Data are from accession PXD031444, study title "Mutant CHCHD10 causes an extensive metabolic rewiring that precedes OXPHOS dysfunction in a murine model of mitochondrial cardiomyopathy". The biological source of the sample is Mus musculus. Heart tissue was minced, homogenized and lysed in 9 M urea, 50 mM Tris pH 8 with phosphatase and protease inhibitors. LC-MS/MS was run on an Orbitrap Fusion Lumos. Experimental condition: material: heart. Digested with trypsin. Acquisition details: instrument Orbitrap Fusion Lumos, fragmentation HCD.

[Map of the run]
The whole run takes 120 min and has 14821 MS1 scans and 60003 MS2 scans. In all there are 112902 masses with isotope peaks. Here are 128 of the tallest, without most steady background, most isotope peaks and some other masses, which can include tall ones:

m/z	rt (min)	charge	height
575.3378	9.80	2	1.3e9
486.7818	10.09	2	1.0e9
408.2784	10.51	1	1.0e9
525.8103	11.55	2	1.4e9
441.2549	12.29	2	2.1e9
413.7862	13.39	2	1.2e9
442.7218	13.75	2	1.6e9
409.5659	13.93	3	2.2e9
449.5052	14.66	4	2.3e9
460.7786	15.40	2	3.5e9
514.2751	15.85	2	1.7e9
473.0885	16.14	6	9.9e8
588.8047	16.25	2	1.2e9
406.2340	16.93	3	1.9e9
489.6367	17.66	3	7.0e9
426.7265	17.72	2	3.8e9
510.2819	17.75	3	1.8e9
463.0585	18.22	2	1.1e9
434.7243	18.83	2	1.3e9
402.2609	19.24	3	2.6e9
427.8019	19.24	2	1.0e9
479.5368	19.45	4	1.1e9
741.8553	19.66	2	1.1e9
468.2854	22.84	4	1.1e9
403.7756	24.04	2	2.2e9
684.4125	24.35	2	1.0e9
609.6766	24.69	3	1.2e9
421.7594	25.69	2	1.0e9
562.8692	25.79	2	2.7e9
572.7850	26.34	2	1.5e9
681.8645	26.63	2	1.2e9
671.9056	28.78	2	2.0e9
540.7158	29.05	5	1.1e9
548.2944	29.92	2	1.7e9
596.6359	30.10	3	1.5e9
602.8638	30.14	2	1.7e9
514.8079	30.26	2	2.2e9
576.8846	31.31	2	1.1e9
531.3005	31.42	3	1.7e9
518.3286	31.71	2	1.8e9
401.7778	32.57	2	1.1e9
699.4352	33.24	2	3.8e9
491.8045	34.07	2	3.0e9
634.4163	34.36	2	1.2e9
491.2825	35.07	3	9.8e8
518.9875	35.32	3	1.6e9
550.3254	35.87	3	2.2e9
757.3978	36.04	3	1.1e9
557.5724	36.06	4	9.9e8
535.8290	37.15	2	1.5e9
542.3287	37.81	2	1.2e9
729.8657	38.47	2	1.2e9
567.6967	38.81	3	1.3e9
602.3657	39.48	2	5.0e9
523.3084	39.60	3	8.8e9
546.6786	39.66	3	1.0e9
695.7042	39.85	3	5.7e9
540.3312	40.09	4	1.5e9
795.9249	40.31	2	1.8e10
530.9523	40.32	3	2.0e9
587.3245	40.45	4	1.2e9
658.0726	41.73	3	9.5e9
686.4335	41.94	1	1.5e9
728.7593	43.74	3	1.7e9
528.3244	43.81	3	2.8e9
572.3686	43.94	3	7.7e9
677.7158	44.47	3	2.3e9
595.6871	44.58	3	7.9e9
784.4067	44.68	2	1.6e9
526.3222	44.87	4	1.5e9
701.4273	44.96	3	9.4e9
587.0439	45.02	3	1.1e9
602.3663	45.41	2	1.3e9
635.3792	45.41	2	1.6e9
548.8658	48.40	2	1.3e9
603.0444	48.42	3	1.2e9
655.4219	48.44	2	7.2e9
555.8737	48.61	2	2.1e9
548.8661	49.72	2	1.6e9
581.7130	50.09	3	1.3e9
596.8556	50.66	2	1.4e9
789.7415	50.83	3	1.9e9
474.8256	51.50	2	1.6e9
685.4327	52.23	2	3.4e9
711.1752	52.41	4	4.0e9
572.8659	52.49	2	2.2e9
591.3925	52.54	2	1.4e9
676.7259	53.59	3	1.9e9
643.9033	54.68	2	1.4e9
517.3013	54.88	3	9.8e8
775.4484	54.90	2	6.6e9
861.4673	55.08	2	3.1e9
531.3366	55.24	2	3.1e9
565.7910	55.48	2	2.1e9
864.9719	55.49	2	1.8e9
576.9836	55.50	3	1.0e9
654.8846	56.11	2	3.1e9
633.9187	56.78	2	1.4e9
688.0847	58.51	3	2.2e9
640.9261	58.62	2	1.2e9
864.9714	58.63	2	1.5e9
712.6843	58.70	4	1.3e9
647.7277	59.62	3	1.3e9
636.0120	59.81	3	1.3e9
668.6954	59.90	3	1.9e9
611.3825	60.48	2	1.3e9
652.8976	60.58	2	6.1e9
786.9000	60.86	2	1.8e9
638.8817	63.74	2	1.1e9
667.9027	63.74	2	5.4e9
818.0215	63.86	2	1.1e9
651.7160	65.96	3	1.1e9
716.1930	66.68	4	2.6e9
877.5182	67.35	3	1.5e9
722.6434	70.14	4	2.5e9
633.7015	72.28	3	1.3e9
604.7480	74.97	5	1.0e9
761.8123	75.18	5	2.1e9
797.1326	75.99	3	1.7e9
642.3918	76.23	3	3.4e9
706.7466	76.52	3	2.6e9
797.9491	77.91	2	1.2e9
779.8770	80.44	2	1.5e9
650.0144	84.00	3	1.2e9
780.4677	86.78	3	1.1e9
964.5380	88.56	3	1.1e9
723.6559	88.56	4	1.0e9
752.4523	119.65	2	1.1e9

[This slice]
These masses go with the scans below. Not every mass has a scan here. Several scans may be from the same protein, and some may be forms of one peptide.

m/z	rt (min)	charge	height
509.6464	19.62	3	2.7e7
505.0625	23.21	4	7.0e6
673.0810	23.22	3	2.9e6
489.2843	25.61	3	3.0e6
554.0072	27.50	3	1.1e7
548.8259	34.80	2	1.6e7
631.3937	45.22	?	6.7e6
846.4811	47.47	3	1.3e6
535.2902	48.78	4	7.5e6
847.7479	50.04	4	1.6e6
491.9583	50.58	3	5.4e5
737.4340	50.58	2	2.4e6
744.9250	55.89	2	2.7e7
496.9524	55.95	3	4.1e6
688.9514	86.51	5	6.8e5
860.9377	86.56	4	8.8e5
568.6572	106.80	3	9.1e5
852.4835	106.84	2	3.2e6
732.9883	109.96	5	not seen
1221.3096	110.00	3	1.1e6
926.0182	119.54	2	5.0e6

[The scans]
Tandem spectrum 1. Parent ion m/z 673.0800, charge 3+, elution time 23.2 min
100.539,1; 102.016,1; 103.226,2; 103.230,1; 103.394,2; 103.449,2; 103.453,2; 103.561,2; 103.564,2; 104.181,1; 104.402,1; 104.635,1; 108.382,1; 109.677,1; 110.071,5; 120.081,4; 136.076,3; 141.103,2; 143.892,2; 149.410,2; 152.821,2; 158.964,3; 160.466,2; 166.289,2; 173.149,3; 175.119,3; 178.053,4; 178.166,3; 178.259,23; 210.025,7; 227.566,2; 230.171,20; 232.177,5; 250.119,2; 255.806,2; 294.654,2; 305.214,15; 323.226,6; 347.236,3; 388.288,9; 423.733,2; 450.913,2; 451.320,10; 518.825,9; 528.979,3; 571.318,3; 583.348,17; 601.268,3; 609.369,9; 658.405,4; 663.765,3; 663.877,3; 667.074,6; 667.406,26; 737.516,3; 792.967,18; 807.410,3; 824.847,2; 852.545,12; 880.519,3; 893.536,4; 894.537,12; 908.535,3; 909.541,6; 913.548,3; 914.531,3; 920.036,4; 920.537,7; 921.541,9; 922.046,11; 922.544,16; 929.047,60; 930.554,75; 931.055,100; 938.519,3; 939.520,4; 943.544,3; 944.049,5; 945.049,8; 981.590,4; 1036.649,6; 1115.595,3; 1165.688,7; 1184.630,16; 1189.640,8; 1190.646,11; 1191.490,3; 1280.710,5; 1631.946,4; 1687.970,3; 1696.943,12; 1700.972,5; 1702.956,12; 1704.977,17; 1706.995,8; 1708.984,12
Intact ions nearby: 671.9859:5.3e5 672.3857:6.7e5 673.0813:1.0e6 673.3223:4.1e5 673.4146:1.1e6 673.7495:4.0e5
Matches:
* (tmtpro)-K(tmtpro)DEGTGTLRK(tmtpro), probability 90%
Peak assignments:
305.21  whole tag
451.32  y1
518.83  y7^2
583.35  y8^2
667.07  precursor-18^3
667.41  precursor-17^3
737.52  b1
852.55  b2
981.59  b3
1036.65  y7
1165.69  y8
1280.71  y9

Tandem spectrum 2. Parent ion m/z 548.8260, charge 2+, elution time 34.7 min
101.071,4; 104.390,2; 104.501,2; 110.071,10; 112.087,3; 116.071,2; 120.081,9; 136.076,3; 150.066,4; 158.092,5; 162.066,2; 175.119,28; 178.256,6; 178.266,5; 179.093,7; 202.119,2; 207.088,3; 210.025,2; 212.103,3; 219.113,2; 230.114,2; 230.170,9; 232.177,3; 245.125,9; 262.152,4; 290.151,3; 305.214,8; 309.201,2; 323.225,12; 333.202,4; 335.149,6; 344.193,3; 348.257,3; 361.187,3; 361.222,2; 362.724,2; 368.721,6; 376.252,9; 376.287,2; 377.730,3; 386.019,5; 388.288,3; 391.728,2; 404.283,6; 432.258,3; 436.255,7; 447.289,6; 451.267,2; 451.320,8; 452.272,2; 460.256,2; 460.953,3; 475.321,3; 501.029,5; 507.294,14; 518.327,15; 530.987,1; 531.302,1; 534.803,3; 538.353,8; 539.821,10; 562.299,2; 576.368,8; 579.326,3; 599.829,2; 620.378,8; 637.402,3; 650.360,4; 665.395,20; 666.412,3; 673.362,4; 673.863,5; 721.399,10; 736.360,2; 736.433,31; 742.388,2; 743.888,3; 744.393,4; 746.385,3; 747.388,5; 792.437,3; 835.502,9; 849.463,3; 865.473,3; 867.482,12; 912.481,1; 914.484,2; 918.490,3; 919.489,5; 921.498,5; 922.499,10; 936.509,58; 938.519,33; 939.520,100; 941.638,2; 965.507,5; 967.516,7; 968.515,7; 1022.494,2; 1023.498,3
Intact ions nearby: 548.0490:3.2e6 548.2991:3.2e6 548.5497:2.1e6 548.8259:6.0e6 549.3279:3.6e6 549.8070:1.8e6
Matches:
* (tmtpro)-AAAFAVSR, probability 99%
Peak assignments:
112.09  R-17 immonium
120.08  F immonium
158.09  y1-17
175.12  y1
245.13  y2-17
262.15  y2
290.15  AAF internal
305.21  whole tag
344.19  y3-17
348.26  a1
361.19  AAFA internal
361.22  y3
376.25  b1
432.26  y4
447.29  b2
518.33  b3
539.82  precursor-18^2
562.30  y5-17
579.33  y5
637.40  a4
650.36  y6
665.40  b4
721.40  y7
736.43  b5
835.50  b6

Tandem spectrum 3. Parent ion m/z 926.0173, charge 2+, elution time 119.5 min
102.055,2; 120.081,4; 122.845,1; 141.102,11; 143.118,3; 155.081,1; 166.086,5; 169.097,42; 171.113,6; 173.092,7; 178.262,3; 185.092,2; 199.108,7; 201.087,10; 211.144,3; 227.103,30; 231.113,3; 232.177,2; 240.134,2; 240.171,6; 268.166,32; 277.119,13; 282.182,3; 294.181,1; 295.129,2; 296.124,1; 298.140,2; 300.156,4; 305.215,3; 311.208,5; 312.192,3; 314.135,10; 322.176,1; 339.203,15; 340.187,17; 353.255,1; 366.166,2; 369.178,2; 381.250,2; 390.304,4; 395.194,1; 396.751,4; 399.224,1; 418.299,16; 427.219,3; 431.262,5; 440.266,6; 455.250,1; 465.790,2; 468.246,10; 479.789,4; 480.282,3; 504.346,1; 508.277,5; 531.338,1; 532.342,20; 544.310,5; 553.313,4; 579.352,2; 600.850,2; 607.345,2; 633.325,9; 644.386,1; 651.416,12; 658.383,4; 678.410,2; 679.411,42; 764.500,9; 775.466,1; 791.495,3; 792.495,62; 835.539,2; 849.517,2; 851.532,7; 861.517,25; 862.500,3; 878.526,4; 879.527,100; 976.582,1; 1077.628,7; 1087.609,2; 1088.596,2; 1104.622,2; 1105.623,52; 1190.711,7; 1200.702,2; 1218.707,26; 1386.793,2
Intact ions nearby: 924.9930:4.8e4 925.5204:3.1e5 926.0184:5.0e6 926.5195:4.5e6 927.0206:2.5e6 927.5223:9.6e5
Matches:
* (tmtpro)-LNFLSPELPAVAEF, probability 99%
Peak assignments:
102.06  E immonium
120.08  F immonium
141.10  PA-28 internal
143.12  AV-28 internal
166.09  y1
169.10  PA internal
171.11  AV internal
173.09  AE-28 internal
185.09  SP internal
199.11  PE-28 internal
201.09  AE internal
211.14  LP internal
227.10  PE internal
268.17  PAV internal
277.12  y2-18
282.18  LPA internal
295.13  y2
296.12  SPE-18 internal
300.16  VAE internal
305.22  whole tag
314.14  SPE internal
322.18  PEL-18 internal
339.20  PAVA internal
340.19  PEL internal
366.17  y3
381.25  LPAV internal
390.30  a1
418.30  b1
427.22  LSPE internal
468.25  PAVAE internal
504.35  a2
508.28  PELPA internal
532.34  b2
607.35  PELPAV internal
633.33  y6
651.42  a3
679.41  b3
764.50  a4
775.47  b4-17
792.50  b4
851.53  a5
861.52  b5-18
862.50  b5-17
879.53  b5
976.58  b6
1077.63  a7
1087.61  b7-18
1088.60  b7-17
1105.62  b7
1190.71  a8
1200.70  b8-18
1218.71  b8
1386.79  b10

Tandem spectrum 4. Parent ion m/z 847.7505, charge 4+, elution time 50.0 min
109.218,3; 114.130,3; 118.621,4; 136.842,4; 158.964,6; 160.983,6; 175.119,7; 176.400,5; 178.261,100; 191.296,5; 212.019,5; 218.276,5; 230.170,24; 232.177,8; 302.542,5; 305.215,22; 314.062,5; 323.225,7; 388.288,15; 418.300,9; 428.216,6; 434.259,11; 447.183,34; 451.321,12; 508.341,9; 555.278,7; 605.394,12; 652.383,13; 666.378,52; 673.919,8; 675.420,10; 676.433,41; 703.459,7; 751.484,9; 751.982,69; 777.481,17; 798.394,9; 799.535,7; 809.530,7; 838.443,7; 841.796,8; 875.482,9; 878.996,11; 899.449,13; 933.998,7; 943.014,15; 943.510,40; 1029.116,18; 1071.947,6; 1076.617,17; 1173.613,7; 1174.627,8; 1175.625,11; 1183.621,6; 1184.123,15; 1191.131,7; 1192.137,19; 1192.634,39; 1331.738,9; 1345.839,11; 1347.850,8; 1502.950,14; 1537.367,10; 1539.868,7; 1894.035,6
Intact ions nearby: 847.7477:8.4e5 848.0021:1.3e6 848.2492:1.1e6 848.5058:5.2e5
Matches:
* (tmtpro)-ESNYTK(tmtpro)PGGTLEPPVK(tmtpro)TPAGK(tmtpro), probability 99%
Peak assignments:
305.22  whole tag
434.26  b1
451.32  y1
508.34  y2
555.28  PGGTLE internal
605.39  y6^2
666.38  b6^2
676.43  y4
703.46  y8^2
751.98  y9^2
777.48  y5
798.39  b4
879.00  b11^2
899.45  b5
943.51  b12^2
1029.12  y15^2
1331.74  b6
1502.95  y9

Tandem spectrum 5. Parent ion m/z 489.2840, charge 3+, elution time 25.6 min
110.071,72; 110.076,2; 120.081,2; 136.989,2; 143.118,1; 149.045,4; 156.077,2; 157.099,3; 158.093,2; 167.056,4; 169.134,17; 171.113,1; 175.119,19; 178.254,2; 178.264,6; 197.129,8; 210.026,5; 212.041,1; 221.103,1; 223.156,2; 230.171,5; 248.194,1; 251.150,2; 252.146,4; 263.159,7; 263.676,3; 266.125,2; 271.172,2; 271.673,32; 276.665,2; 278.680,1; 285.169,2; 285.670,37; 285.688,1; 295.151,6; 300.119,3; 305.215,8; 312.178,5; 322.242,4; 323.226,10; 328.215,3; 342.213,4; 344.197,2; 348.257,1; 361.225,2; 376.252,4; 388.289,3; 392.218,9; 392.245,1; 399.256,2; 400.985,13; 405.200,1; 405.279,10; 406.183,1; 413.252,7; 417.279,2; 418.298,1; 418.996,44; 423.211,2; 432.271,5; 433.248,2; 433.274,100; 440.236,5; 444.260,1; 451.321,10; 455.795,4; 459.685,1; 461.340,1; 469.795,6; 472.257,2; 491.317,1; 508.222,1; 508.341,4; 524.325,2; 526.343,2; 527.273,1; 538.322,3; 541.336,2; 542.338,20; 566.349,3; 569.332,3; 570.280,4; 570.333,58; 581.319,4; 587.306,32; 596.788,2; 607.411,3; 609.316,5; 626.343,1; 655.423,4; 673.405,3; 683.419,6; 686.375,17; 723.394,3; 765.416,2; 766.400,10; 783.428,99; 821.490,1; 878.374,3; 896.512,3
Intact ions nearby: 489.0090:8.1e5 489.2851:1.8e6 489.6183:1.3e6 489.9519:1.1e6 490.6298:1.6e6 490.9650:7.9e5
Matches:
* (tmtpro)-QHLPVFQHR, probability 99%
Peak assignments:
110.07  H immonium
120.08  F immonium
158.09  y1-17
169.13  PV-28 internal
175.12  y1
197.13  PV internal
223.16  HL-28 internal
251.15  HL internal
266.13  QH internal
276.67  b2-18^2
285.67  b2^2
295.15  y2-17
305.22  whole tag
312.18  y2
342.21  b3^2
344.20  PVF internal
392.22  y6^2
405.28  a1
423.21  y3-17
433.27  b1
440.24  y3
472.26  PVFQ internal
542.34  a2
570.28  y4-17
570.33  b2
587.31  y4
609.32  PVFQH internal
655.42  a3
683.42  b3
686.38  y5
766.40  y6-17
783.43  y6
896.51  y7

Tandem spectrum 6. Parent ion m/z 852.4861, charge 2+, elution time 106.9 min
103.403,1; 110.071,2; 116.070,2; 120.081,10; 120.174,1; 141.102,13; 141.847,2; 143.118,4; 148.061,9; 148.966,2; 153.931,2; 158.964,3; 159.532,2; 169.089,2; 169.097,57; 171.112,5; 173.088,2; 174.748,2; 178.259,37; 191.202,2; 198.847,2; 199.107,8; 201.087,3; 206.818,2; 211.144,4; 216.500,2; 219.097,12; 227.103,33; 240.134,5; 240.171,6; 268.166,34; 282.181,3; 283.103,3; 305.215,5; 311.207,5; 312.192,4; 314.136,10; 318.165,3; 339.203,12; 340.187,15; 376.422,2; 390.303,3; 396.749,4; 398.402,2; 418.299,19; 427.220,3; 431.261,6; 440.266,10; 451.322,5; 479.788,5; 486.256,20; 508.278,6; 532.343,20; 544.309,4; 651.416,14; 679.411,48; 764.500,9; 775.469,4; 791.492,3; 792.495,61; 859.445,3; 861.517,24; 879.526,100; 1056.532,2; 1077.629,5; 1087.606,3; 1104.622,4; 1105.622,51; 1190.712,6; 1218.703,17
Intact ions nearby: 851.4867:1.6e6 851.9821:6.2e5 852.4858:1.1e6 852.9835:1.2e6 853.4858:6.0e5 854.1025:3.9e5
Compared with scan 3, the neutral mass is about 147.06 Da lighter. Shared peaks include scan 3's b1, b2, b3, b4, b5, b7 and b8. Moved by the same mass: scan 3's y3 to 219.10 (y2 here), y6 to 486.26 (y5 here).
Matches:
* (tmtpro)-LNFLSPELPAVAE, probability 99%
Peak assignments:
120.08  F immonium
141.10  PA-28 internal
143.12  AV-28 internal
148.06  y1
169.10  PA internal
171.11  AV internal
199.11  PE-28 internal
201.09  y2-18
211.14  LP internal
219.10  y2
227.10  PE internal
268.17  PAV internal
282.18  LPA internal
305.22  whole tag
314.14  SPE internal
318.17  y3
339.20  PAVA internal
340.19  PEL internal
390.30  a1
418.30  b1
427.22  LSPE internal
486.26  y5
508.28  PELPA internal
532.34  b2
651.42  a3
679.41  b3
764.50  a4
775.47  b4-17
792.50  b4
861.52  b5-18
879.53  b5
1077.63  a7
1087.61  b7-18
1105.62  b7
1190.71  a8
1218.70  b8

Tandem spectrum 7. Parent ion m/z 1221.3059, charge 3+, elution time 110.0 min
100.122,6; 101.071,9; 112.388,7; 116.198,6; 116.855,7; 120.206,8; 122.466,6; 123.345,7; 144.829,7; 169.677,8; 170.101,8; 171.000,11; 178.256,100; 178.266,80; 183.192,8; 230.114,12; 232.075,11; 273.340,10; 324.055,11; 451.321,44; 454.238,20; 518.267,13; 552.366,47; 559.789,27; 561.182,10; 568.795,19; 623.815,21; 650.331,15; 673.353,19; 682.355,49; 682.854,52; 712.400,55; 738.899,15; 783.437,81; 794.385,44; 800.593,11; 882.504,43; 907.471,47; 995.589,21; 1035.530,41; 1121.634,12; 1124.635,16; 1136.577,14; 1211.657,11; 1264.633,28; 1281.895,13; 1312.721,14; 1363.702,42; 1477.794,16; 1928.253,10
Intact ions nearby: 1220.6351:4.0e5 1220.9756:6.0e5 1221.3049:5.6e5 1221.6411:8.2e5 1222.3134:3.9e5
Matches:
* (tmtpro)-TEDSGLQTQVIAAATQC(cam)ALSTSQ(deam)LVAC(cam)TK(tmtpro), probability 98%
Peak assignments:
101.07  Q immonium
230.11  QT internal
232.08  C(cam)A internal
451.32  y1
552.37  y2
650.33  b3
712.40  y3
783.44  y4
794.39  b5
882.50  y5
907.47  b6
995.59  y6
1035.53  b7
1124.64  y7
1136.58  b8
1211.66  y8
1264.63  b9
1312.72  y9
1363.70  b10

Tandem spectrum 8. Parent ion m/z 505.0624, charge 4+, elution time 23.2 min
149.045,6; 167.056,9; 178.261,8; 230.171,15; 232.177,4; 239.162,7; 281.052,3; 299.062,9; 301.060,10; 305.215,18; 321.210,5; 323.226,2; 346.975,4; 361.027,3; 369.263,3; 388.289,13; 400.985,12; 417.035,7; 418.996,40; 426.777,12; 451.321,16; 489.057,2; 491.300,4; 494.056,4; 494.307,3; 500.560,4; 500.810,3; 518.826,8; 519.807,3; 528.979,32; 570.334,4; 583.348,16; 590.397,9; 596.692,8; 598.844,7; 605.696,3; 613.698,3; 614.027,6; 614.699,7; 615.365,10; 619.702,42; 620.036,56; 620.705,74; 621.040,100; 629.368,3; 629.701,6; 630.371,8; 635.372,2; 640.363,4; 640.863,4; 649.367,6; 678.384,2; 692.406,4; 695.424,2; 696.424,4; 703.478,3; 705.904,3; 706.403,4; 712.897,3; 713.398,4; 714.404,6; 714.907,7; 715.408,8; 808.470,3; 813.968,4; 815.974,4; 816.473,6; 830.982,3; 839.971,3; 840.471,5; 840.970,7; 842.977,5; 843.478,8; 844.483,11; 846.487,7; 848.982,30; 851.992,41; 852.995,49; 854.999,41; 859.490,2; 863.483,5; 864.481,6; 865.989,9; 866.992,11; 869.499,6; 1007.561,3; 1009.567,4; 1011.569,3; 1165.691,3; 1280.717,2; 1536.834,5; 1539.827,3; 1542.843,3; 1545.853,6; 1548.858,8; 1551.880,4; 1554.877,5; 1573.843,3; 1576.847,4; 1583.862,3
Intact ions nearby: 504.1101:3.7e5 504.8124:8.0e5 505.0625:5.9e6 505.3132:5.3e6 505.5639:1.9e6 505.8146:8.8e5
The same neutral mass as scan 1, in a different charge state and at about the same time. Shared peaks include scan 1's y1, y7^2, y8, y8^2 and y9.
Matches:
* (tmtpro)-K(tmtpro)DEGTGTLRK(tmtpro), probability 90%
Peak assignments:
305.22  whole tag
369.26  b1^2
426.78  b2^2
451.32  y1
491.30  b3^2
500.56  precursor-18^4
500.81  precursor-17^4
518.83  y7^2
519.81  b4^2
570.33  b5^2
583.35  y8^2
590.40  y2-17
598.84  b6^2
640.36  b7-18^2
640.86  y9^2
649.37  b7^2
703.48  y3-17
705.90  b8^2
706.40  b8^2 isotope
1165.69  y8
1280.72  y9

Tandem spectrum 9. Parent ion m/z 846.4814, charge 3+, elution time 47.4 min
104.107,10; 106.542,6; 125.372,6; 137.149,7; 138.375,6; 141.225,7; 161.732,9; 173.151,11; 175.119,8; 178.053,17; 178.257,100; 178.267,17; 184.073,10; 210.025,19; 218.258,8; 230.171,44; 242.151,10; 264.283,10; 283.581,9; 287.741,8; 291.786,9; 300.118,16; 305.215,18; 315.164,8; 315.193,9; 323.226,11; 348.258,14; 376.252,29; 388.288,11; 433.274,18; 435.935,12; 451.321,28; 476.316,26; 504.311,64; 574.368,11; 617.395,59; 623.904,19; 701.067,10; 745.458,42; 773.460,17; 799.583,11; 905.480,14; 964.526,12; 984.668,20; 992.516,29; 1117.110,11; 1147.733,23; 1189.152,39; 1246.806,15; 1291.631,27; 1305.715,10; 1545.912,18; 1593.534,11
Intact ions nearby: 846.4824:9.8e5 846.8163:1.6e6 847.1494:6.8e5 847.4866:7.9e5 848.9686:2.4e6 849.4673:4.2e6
Matches:
* (tmtpro)-AGALQC(cam)SPSDVYTK(tmtpro)K(tmtpro), probability 99%
Peak assignments:
242.15  LQ internal
300.12  PSD internal
305.22  whole tag
348.26  a1
376.25  b1
433.27  b2
451.32  y1
476.32  a3
504.31  b3
574.37  y4^2
617.40  b4
623.90  y5^2
745.46  b5
773.46  y8^2
905.48  b6
964.53  a7
984.67  y3
992.52  b7
1147.73  y4
1246.81  y5
1291.63  b10
1545.91  y8

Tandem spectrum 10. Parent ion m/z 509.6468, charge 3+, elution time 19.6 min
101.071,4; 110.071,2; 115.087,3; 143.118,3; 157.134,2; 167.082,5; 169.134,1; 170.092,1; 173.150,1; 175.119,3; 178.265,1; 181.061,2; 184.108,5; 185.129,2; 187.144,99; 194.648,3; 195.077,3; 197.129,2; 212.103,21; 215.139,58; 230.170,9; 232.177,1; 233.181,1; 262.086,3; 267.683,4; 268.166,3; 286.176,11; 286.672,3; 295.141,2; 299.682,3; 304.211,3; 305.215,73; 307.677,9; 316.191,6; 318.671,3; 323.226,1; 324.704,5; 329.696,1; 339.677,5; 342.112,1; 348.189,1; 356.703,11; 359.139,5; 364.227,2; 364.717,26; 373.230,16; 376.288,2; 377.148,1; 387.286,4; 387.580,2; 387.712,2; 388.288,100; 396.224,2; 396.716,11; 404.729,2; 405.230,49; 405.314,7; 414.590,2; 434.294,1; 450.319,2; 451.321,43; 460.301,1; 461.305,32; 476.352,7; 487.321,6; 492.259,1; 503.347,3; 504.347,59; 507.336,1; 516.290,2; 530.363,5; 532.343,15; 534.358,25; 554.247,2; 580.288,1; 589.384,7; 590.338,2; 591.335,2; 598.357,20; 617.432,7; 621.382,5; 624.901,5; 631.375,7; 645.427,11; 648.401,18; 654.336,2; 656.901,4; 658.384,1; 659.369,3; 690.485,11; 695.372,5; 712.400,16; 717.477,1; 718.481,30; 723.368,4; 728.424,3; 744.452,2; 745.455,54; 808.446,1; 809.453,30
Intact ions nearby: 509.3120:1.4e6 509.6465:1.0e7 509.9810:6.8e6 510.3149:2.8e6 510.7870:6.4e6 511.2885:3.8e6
Matches:
* TLAK(tmtpro)PNM(ox)K(tmtpro), probability 99%
Peak assignments:
187.14  a2
197.13  b2-18
215.14  b2
267.68  y2-64^2
268.17  b3-18
286.18  b3
299.68  y2^2
305.22  whole tag
324.70  y3-64^2
348.19  y3-17^2
356.70  y3^2
359.14  PNM(ox) internal
373.23  y4-64^2
396.72  y4-17^2
405.23  y4^2
414.59  y5^3
434.29  y1-17
451.32  y1
534.36  y2-64
589.38  y5-64^2
598.36  y2
617.43  LAK(tmtpro) internal
621.38  y5^2
624.90  y6-64^2
648.40  y3-64
656.90  y6^2
690.49  a4
695.37  y3-17
712.40  y3
718.48  b4
745.46  y4-64
809.45  y4

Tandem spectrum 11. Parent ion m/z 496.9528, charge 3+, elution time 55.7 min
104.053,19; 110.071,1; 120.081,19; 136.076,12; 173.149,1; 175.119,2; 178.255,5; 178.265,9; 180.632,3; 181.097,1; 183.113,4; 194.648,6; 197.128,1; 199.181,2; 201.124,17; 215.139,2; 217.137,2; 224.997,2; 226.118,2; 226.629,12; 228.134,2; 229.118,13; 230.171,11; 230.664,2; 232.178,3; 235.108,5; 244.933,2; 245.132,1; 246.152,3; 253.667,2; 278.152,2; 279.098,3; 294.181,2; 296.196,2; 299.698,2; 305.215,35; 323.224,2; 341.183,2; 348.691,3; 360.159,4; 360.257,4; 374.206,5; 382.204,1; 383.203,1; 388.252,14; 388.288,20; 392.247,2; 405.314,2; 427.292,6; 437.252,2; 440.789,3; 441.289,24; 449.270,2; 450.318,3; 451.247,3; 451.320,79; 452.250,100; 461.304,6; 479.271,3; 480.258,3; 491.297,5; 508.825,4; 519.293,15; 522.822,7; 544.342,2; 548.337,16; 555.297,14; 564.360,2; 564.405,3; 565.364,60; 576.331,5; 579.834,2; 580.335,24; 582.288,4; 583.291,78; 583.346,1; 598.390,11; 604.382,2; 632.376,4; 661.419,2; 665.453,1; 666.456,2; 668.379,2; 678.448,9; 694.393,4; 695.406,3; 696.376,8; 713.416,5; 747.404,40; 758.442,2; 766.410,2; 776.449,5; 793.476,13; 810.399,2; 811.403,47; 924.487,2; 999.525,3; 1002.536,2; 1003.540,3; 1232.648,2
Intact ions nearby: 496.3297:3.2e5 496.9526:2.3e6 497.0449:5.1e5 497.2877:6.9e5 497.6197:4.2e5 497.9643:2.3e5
Matches:
* (tmtpro)-M(ox)MLDLNK(tmtpro), probability 99%
Peak assignments:
104.05  M immonium
201.12  LD-28 internal
217.14  ML-28 internal
228.13  LN internal
229.12  LD internal
245.13  ML internal
305.22  whole tag
360.16  MLD internal
451.32  y1
452.25  b1
519.29  b2-64
548.34  y2-17
555.30  a2
565.36  y2
583.29  b2
632.38  b3-64
661.42  y3-17
668.38  a3
678.45  y3
696.38  b3
747.40  b4-64
776.45  y4-17
793.48  y4
811.40  b4
924.49  b5

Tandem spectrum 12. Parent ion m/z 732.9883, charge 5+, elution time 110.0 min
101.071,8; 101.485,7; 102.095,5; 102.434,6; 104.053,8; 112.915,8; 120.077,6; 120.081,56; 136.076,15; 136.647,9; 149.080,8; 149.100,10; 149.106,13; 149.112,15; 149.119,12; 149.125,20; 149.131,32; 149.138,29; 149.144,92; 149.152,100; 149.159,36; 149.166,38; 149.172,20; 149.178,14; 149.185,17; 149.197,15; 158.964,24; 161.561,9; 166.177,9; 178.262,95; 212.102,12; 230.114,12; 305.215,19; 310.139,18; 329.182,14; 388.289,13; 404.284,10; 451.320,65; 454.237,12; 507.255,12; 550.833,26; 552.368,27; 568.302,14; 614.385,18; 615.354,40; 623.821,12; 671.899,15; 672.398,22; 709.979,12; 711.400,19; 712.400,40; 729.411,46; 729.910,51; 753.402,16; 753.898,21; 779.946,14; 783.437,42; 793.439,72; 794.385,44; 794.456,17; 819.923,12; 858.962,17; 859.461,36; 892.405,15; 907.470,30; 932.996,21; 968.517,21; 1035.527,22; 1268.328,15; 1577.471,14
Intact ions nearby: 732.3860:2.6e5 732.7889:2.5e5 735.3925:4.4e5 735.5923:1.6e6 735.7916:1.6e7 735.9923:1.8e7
Relative to scan 7, this peptide measures about 0.99 Da lighter. The peaks in common include scan 7's b5, b6, b7, y1, y2, y3 and y4.
Matches:
* (tmtpro)-TEDSGLQTQVIAAATQC(cam)ALSTSQLVAC(cam)TK(tmtpro), probability 90%
Peak assignments:
101.07  Q immonium
305.22  whole tag
451.32  y1
552.37  y2
712.40  y3
783.44  y4
794.39  b5
907.47  b6
1035.53  b7

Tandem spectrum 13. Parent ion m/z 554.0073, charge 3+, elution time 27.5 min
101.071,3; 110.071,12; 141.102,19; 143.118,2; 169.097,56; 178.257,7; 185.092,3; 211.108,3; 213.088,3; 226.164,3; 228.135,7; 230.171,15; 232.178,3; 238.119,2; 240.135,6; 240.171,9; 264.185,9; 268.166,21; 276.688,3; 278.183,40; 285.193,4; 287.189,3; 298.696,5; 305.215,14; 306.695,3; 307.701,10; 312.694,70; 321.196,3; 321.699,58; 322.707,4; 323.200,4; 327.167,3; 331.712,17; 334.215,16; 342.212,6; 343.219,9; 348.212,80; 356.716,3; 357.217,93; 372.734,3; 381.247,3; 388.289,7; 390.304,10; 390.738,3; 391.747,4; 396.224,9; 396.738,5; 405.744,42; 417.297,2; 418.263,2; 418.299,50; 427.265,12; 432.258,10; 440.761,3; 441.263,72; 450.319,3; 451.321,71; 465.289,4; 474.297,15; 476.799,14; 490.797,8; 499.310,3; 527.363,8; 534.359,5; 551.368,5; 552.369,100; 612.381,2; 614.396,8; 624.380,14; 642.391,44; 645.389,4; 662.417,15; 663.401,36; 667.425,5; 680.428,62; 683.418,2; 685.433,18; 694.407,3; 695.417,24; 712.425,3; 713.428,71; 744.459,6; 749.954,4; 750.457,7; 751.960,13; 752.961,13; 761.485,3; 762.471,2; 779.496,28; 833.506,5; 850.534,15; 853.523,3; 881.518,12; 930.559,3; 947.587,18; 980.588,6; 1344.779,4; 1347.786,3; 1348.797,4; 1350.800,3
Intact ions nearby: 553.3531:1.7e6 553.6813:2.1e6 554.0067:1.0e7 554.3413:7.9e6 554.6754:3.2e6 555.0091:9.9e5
Matches:
* (tmtpro)-LHSAPAVQTK(tmtpro), probability 99%
Peak assignments:
101.07  Q immonium
110.07  H immonium
141.10  AP-28 internal
169.10  AP internal
226.16  y1^2
228.14  VQ internal
240.14  APA internal
268.17  PAV internal
276.69  y2^2
278.18  b2^2
305.22  whole tag
312.69  b3-18^2
321.70  b3^2
327.17  SAPA internal
331.71  y3-18^2
348.21  b4-18^2
357.22  b4^2
381.25  y4-18^2
390.30  a1
396.22  PAVQ internal
396.74  b5-18^2
405.74  b5^2
418.30  b1
432.26  b6-18^2
441.26  b6^2
451.32  y1
465.29  y6-18^2
474.30  y6^2
490.80  b7^2
527.36  a2
534.36  y2-18
552.37  y2
614.40  a3
624.38  b3-18
642.39  b3
662.42  y3-18
663.40  y3-17
680.43  y3
685.43  a4
695.42  b4-18
713.43  b4
761.49  y4-18
762.47  y4-17
779.50  y4
833.51  y5-17
850.53  y5
853.52  a6
881.52  b6
930.56  y6-17
947.59  y6
980.59  b7

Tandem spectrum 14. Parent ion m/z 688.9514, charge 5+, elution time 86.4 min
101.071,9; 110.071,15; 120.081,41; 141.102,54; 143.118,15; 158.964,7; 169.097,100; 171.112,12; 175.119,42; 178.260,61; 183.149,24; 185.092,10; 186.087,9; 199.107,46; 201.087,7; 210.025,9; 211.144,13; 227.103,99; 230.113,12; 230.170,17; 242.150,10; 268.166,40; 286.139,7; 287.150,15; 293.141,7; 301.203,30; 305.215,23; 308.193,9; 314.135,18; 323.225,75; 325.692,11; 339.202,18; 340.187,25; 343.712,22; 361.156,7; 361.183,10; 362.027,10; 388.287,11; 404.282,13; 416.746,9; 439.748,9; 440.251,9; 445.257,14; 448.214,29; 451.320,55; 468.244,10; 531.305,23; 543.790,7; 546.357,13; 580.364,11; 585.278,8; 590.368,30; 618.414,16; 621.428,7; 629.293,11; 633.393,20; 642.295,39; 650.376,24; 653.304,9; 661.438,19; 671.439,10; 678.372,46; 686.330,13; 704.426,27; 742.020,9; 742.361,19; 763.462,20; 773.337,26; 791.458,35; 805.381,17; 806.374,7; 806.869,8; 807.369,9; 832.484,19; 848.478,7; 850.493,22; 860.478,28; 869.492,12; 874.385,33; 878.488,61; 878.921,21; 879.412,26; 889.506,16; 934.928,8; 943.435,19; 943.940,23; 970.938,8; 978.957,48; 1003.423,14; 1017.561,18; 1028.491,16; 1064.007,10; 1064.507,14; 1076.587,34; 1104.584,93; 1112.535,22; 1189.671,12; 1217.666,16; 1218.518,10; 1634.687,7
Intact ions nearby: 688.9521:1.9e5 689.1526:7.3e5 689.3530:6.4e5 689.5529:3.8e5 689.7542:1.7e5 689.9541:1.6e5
Matches:
* (tmtpro)-FRLNFLSPELPAVAEFSTNETMGHSADR, probability 90%
Peak assignments:
110.07  H immonium
120.08  F immonium
175.12  y1
293.14  y5^2
305.22  whole tag
361.18  y3
448.21  y4
585.28  y5
590.37  b2-18
642.30  y6
773.34  y7
874.39  y8
1003.42  y9
1218.52  y11
1634.69  y15-18

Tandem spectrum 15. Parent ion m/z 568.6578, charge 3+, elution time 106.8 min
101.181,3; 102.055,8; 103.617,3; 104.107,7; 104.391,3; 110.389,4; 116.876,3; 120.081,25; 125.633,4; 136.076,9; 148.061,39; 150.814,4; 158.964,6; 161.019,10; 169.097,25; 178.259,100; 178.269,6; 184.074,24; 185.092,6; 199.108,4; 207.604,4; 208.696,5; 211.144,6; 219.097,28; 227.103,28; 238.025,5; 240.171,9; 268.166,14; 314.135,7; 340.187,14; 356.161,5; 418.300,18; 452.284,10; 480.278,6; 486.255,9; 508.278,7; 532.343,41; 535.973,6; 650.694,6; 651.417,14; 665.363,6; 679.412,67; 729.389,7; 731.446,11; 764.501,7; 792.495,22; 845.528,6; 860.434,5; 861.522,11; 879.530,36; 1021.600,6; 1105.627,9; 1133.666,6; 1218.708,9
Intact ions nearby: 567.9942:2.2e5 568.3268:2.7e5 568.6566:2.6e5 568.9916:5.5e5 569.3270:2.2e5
The same neutral mass as scan 6, in a different charge state and at about the same time. Recurring here: scan 6's b3, b4, b5, b7, b8, y1, y2 and y5.
Matches:
* (tmtpro)-LNFLSPELPAVAE, probability 99%
Peak assignments:
102.06  E immonium
120.08  F immonium
148.06  y1
169.10  PA internal
185.09  SP internal
199.11  PE-28 internal
211.14  LP internal
219.10  y2
227.10  PE internal
268.17  PAV internal
314.14  SPE internal
340.19  PEL internal
418.30  b1
486.26  y5
508.28  PELPA internal
532.34  b2
651.42  a3
679.41  b3
764.50  a4
792.50  b4
861.52  b5-18
879.53  b5
1105.63  b7
1218.71  b8

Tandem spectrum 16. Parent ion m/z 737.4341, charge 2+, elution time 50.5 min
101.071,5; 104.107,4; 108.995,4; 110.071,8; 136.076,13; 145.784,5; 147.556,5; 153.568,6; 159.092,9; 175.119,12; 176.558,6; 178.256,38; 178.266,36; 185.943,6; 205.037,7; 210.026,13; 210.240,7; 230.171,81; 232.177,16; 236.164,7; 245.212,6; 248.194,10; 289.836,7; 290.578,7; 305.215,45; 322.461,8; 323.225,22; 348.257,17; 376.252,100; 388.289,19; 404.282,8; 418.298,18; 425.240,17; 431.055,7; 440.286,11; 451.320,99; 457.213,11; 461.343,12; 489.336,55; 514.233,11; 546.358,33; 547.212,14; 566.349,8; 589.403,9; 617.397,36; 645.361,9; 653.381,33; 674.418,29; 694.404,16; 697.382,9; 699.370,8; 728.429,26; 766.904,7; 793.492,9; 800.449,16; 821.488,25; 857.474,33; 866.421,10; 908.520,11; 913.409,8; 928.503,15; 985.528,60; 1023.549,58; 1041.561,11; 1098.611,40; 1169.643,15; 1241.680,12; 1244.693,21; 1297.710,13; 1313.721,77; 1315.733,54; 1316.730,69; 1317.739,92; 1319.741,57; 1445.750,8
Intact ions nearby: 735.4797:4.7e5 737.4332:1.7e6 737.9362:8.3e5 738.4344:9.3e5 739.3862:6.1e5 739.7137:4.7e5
Matches:
* (tmtpro)-ALGAGFSDK(tmtpro), probability 99%
Peak assignments:
305.22  whole tag
348.26  a1
376.25  b1
451.32  y1
461.34  a2
489.34  b2
546.36  b3
566.35  y2
589.40  a4
617.40  b4
653.38  y3
674.42  b5
728.43  precursor-18^2
793.49  a6
800.45  y4
821.49  b6
857.47  y5
908.52  b7
928.50  y6
985.53  y7
1023.55  b8
1098.61  y8

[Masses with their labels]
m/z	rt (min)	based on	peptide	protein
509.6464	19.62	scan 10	TLAK(tmtpro)PNM(ox)K(tmtpro)	Hadhb
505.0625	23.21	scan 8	(tmtpro)-K(tmtpro)DEGTGTLRK(tmtpro)	Tln1
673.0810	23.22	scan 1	(tmtpro)-K(tmtpro)DEGTGTLRK(tmtpro)	Tln1
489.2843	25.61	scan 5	(tmtpro)-QHLPVFQHR	Nit1
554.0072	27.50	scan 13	(tmtpro)-LHSAPAVQTK(tmtpro)	Hadhb
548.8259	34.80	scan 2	(tmtpro)-AAAFAVSR	Hadhb
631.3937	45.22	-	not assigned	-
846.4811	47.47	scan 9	(tmtpro)-AGALQC(cam)SPSDVYTK(tmtpro)K(tmtpro)	Tln1
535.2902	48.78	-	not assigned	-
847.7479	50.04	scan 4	(tmtpro)-ESNYTK(tmtpro)PGGTLEPPVK(tmtpro)TPAGK(tmtpro)	Nit1
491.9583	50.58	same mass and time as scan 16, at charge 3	(tmtpro)-ALGAGFSDK(tmtpro)	Hadhb
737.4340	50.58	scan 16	(tmtpro)-ALGAGFSDK(tmtpro)	Hadhb
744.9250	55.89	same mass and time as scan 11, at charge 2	(tmtpro)-M(ox)MLDLNK(tmtpro)	Hadhb
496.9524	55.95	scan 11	(tmtpro)-M(ox)MLDLNK(tmtpro)	Hadhb
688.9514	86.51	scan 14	(tmtpro)-FRLNFLSPELPAVAEFSTNETMGHSADR	Hadhb
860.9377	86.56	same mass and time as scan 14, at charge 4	(tmtpro)-FRLNFLSPELPAVAEFSTNETMGHSADR	Hadhb
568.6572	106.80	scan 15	(tmtpro)-LNFLSPELPAVAE	Hadhb
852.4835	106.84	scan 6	(tmtpro)-LNFLSPELPAVAE	Hadhb
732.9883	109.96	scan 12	(tmtpro)-TEDSGLQTQVIAAATQC(cam)ALSTSQLVAC(cam)TK(tmtpro)	Tln1
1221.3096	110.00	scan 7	(tmtpro)-TEDSGLQTQVIAAATQC(cam)ALSTSQ(deam)LVAC(cam)TK(tmtpro)	Tln1
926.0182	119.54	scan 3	(tmtpro)-LNFLSPELPAVAEF	Hadhb

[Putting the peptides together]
- Scans 1, 7, 8, 9 and 12: 3 peptides of Talin-1 (Tln1, P26039). These scans cover residues 138-147, 693-721 and 1934-1948 of its 2541 residues.
- Scans 2, 3, 6, 10, 11, 13, 14, 15 and 16: 8 peptides of Trifunctional enzyme subunit beta, mitochondrial (Hadhb, Q99JY0). These scans cover residues 33-42, 46-53, 121-129, 183-189, 203-230 and 232-239 of its 475 residues.
- Scans 4 and 5: 2 peptides of Deaminated glutathione amidase (Nit1, Q8VDK1). These scans cover residues 173-193 and 302-310 of its 323 residues.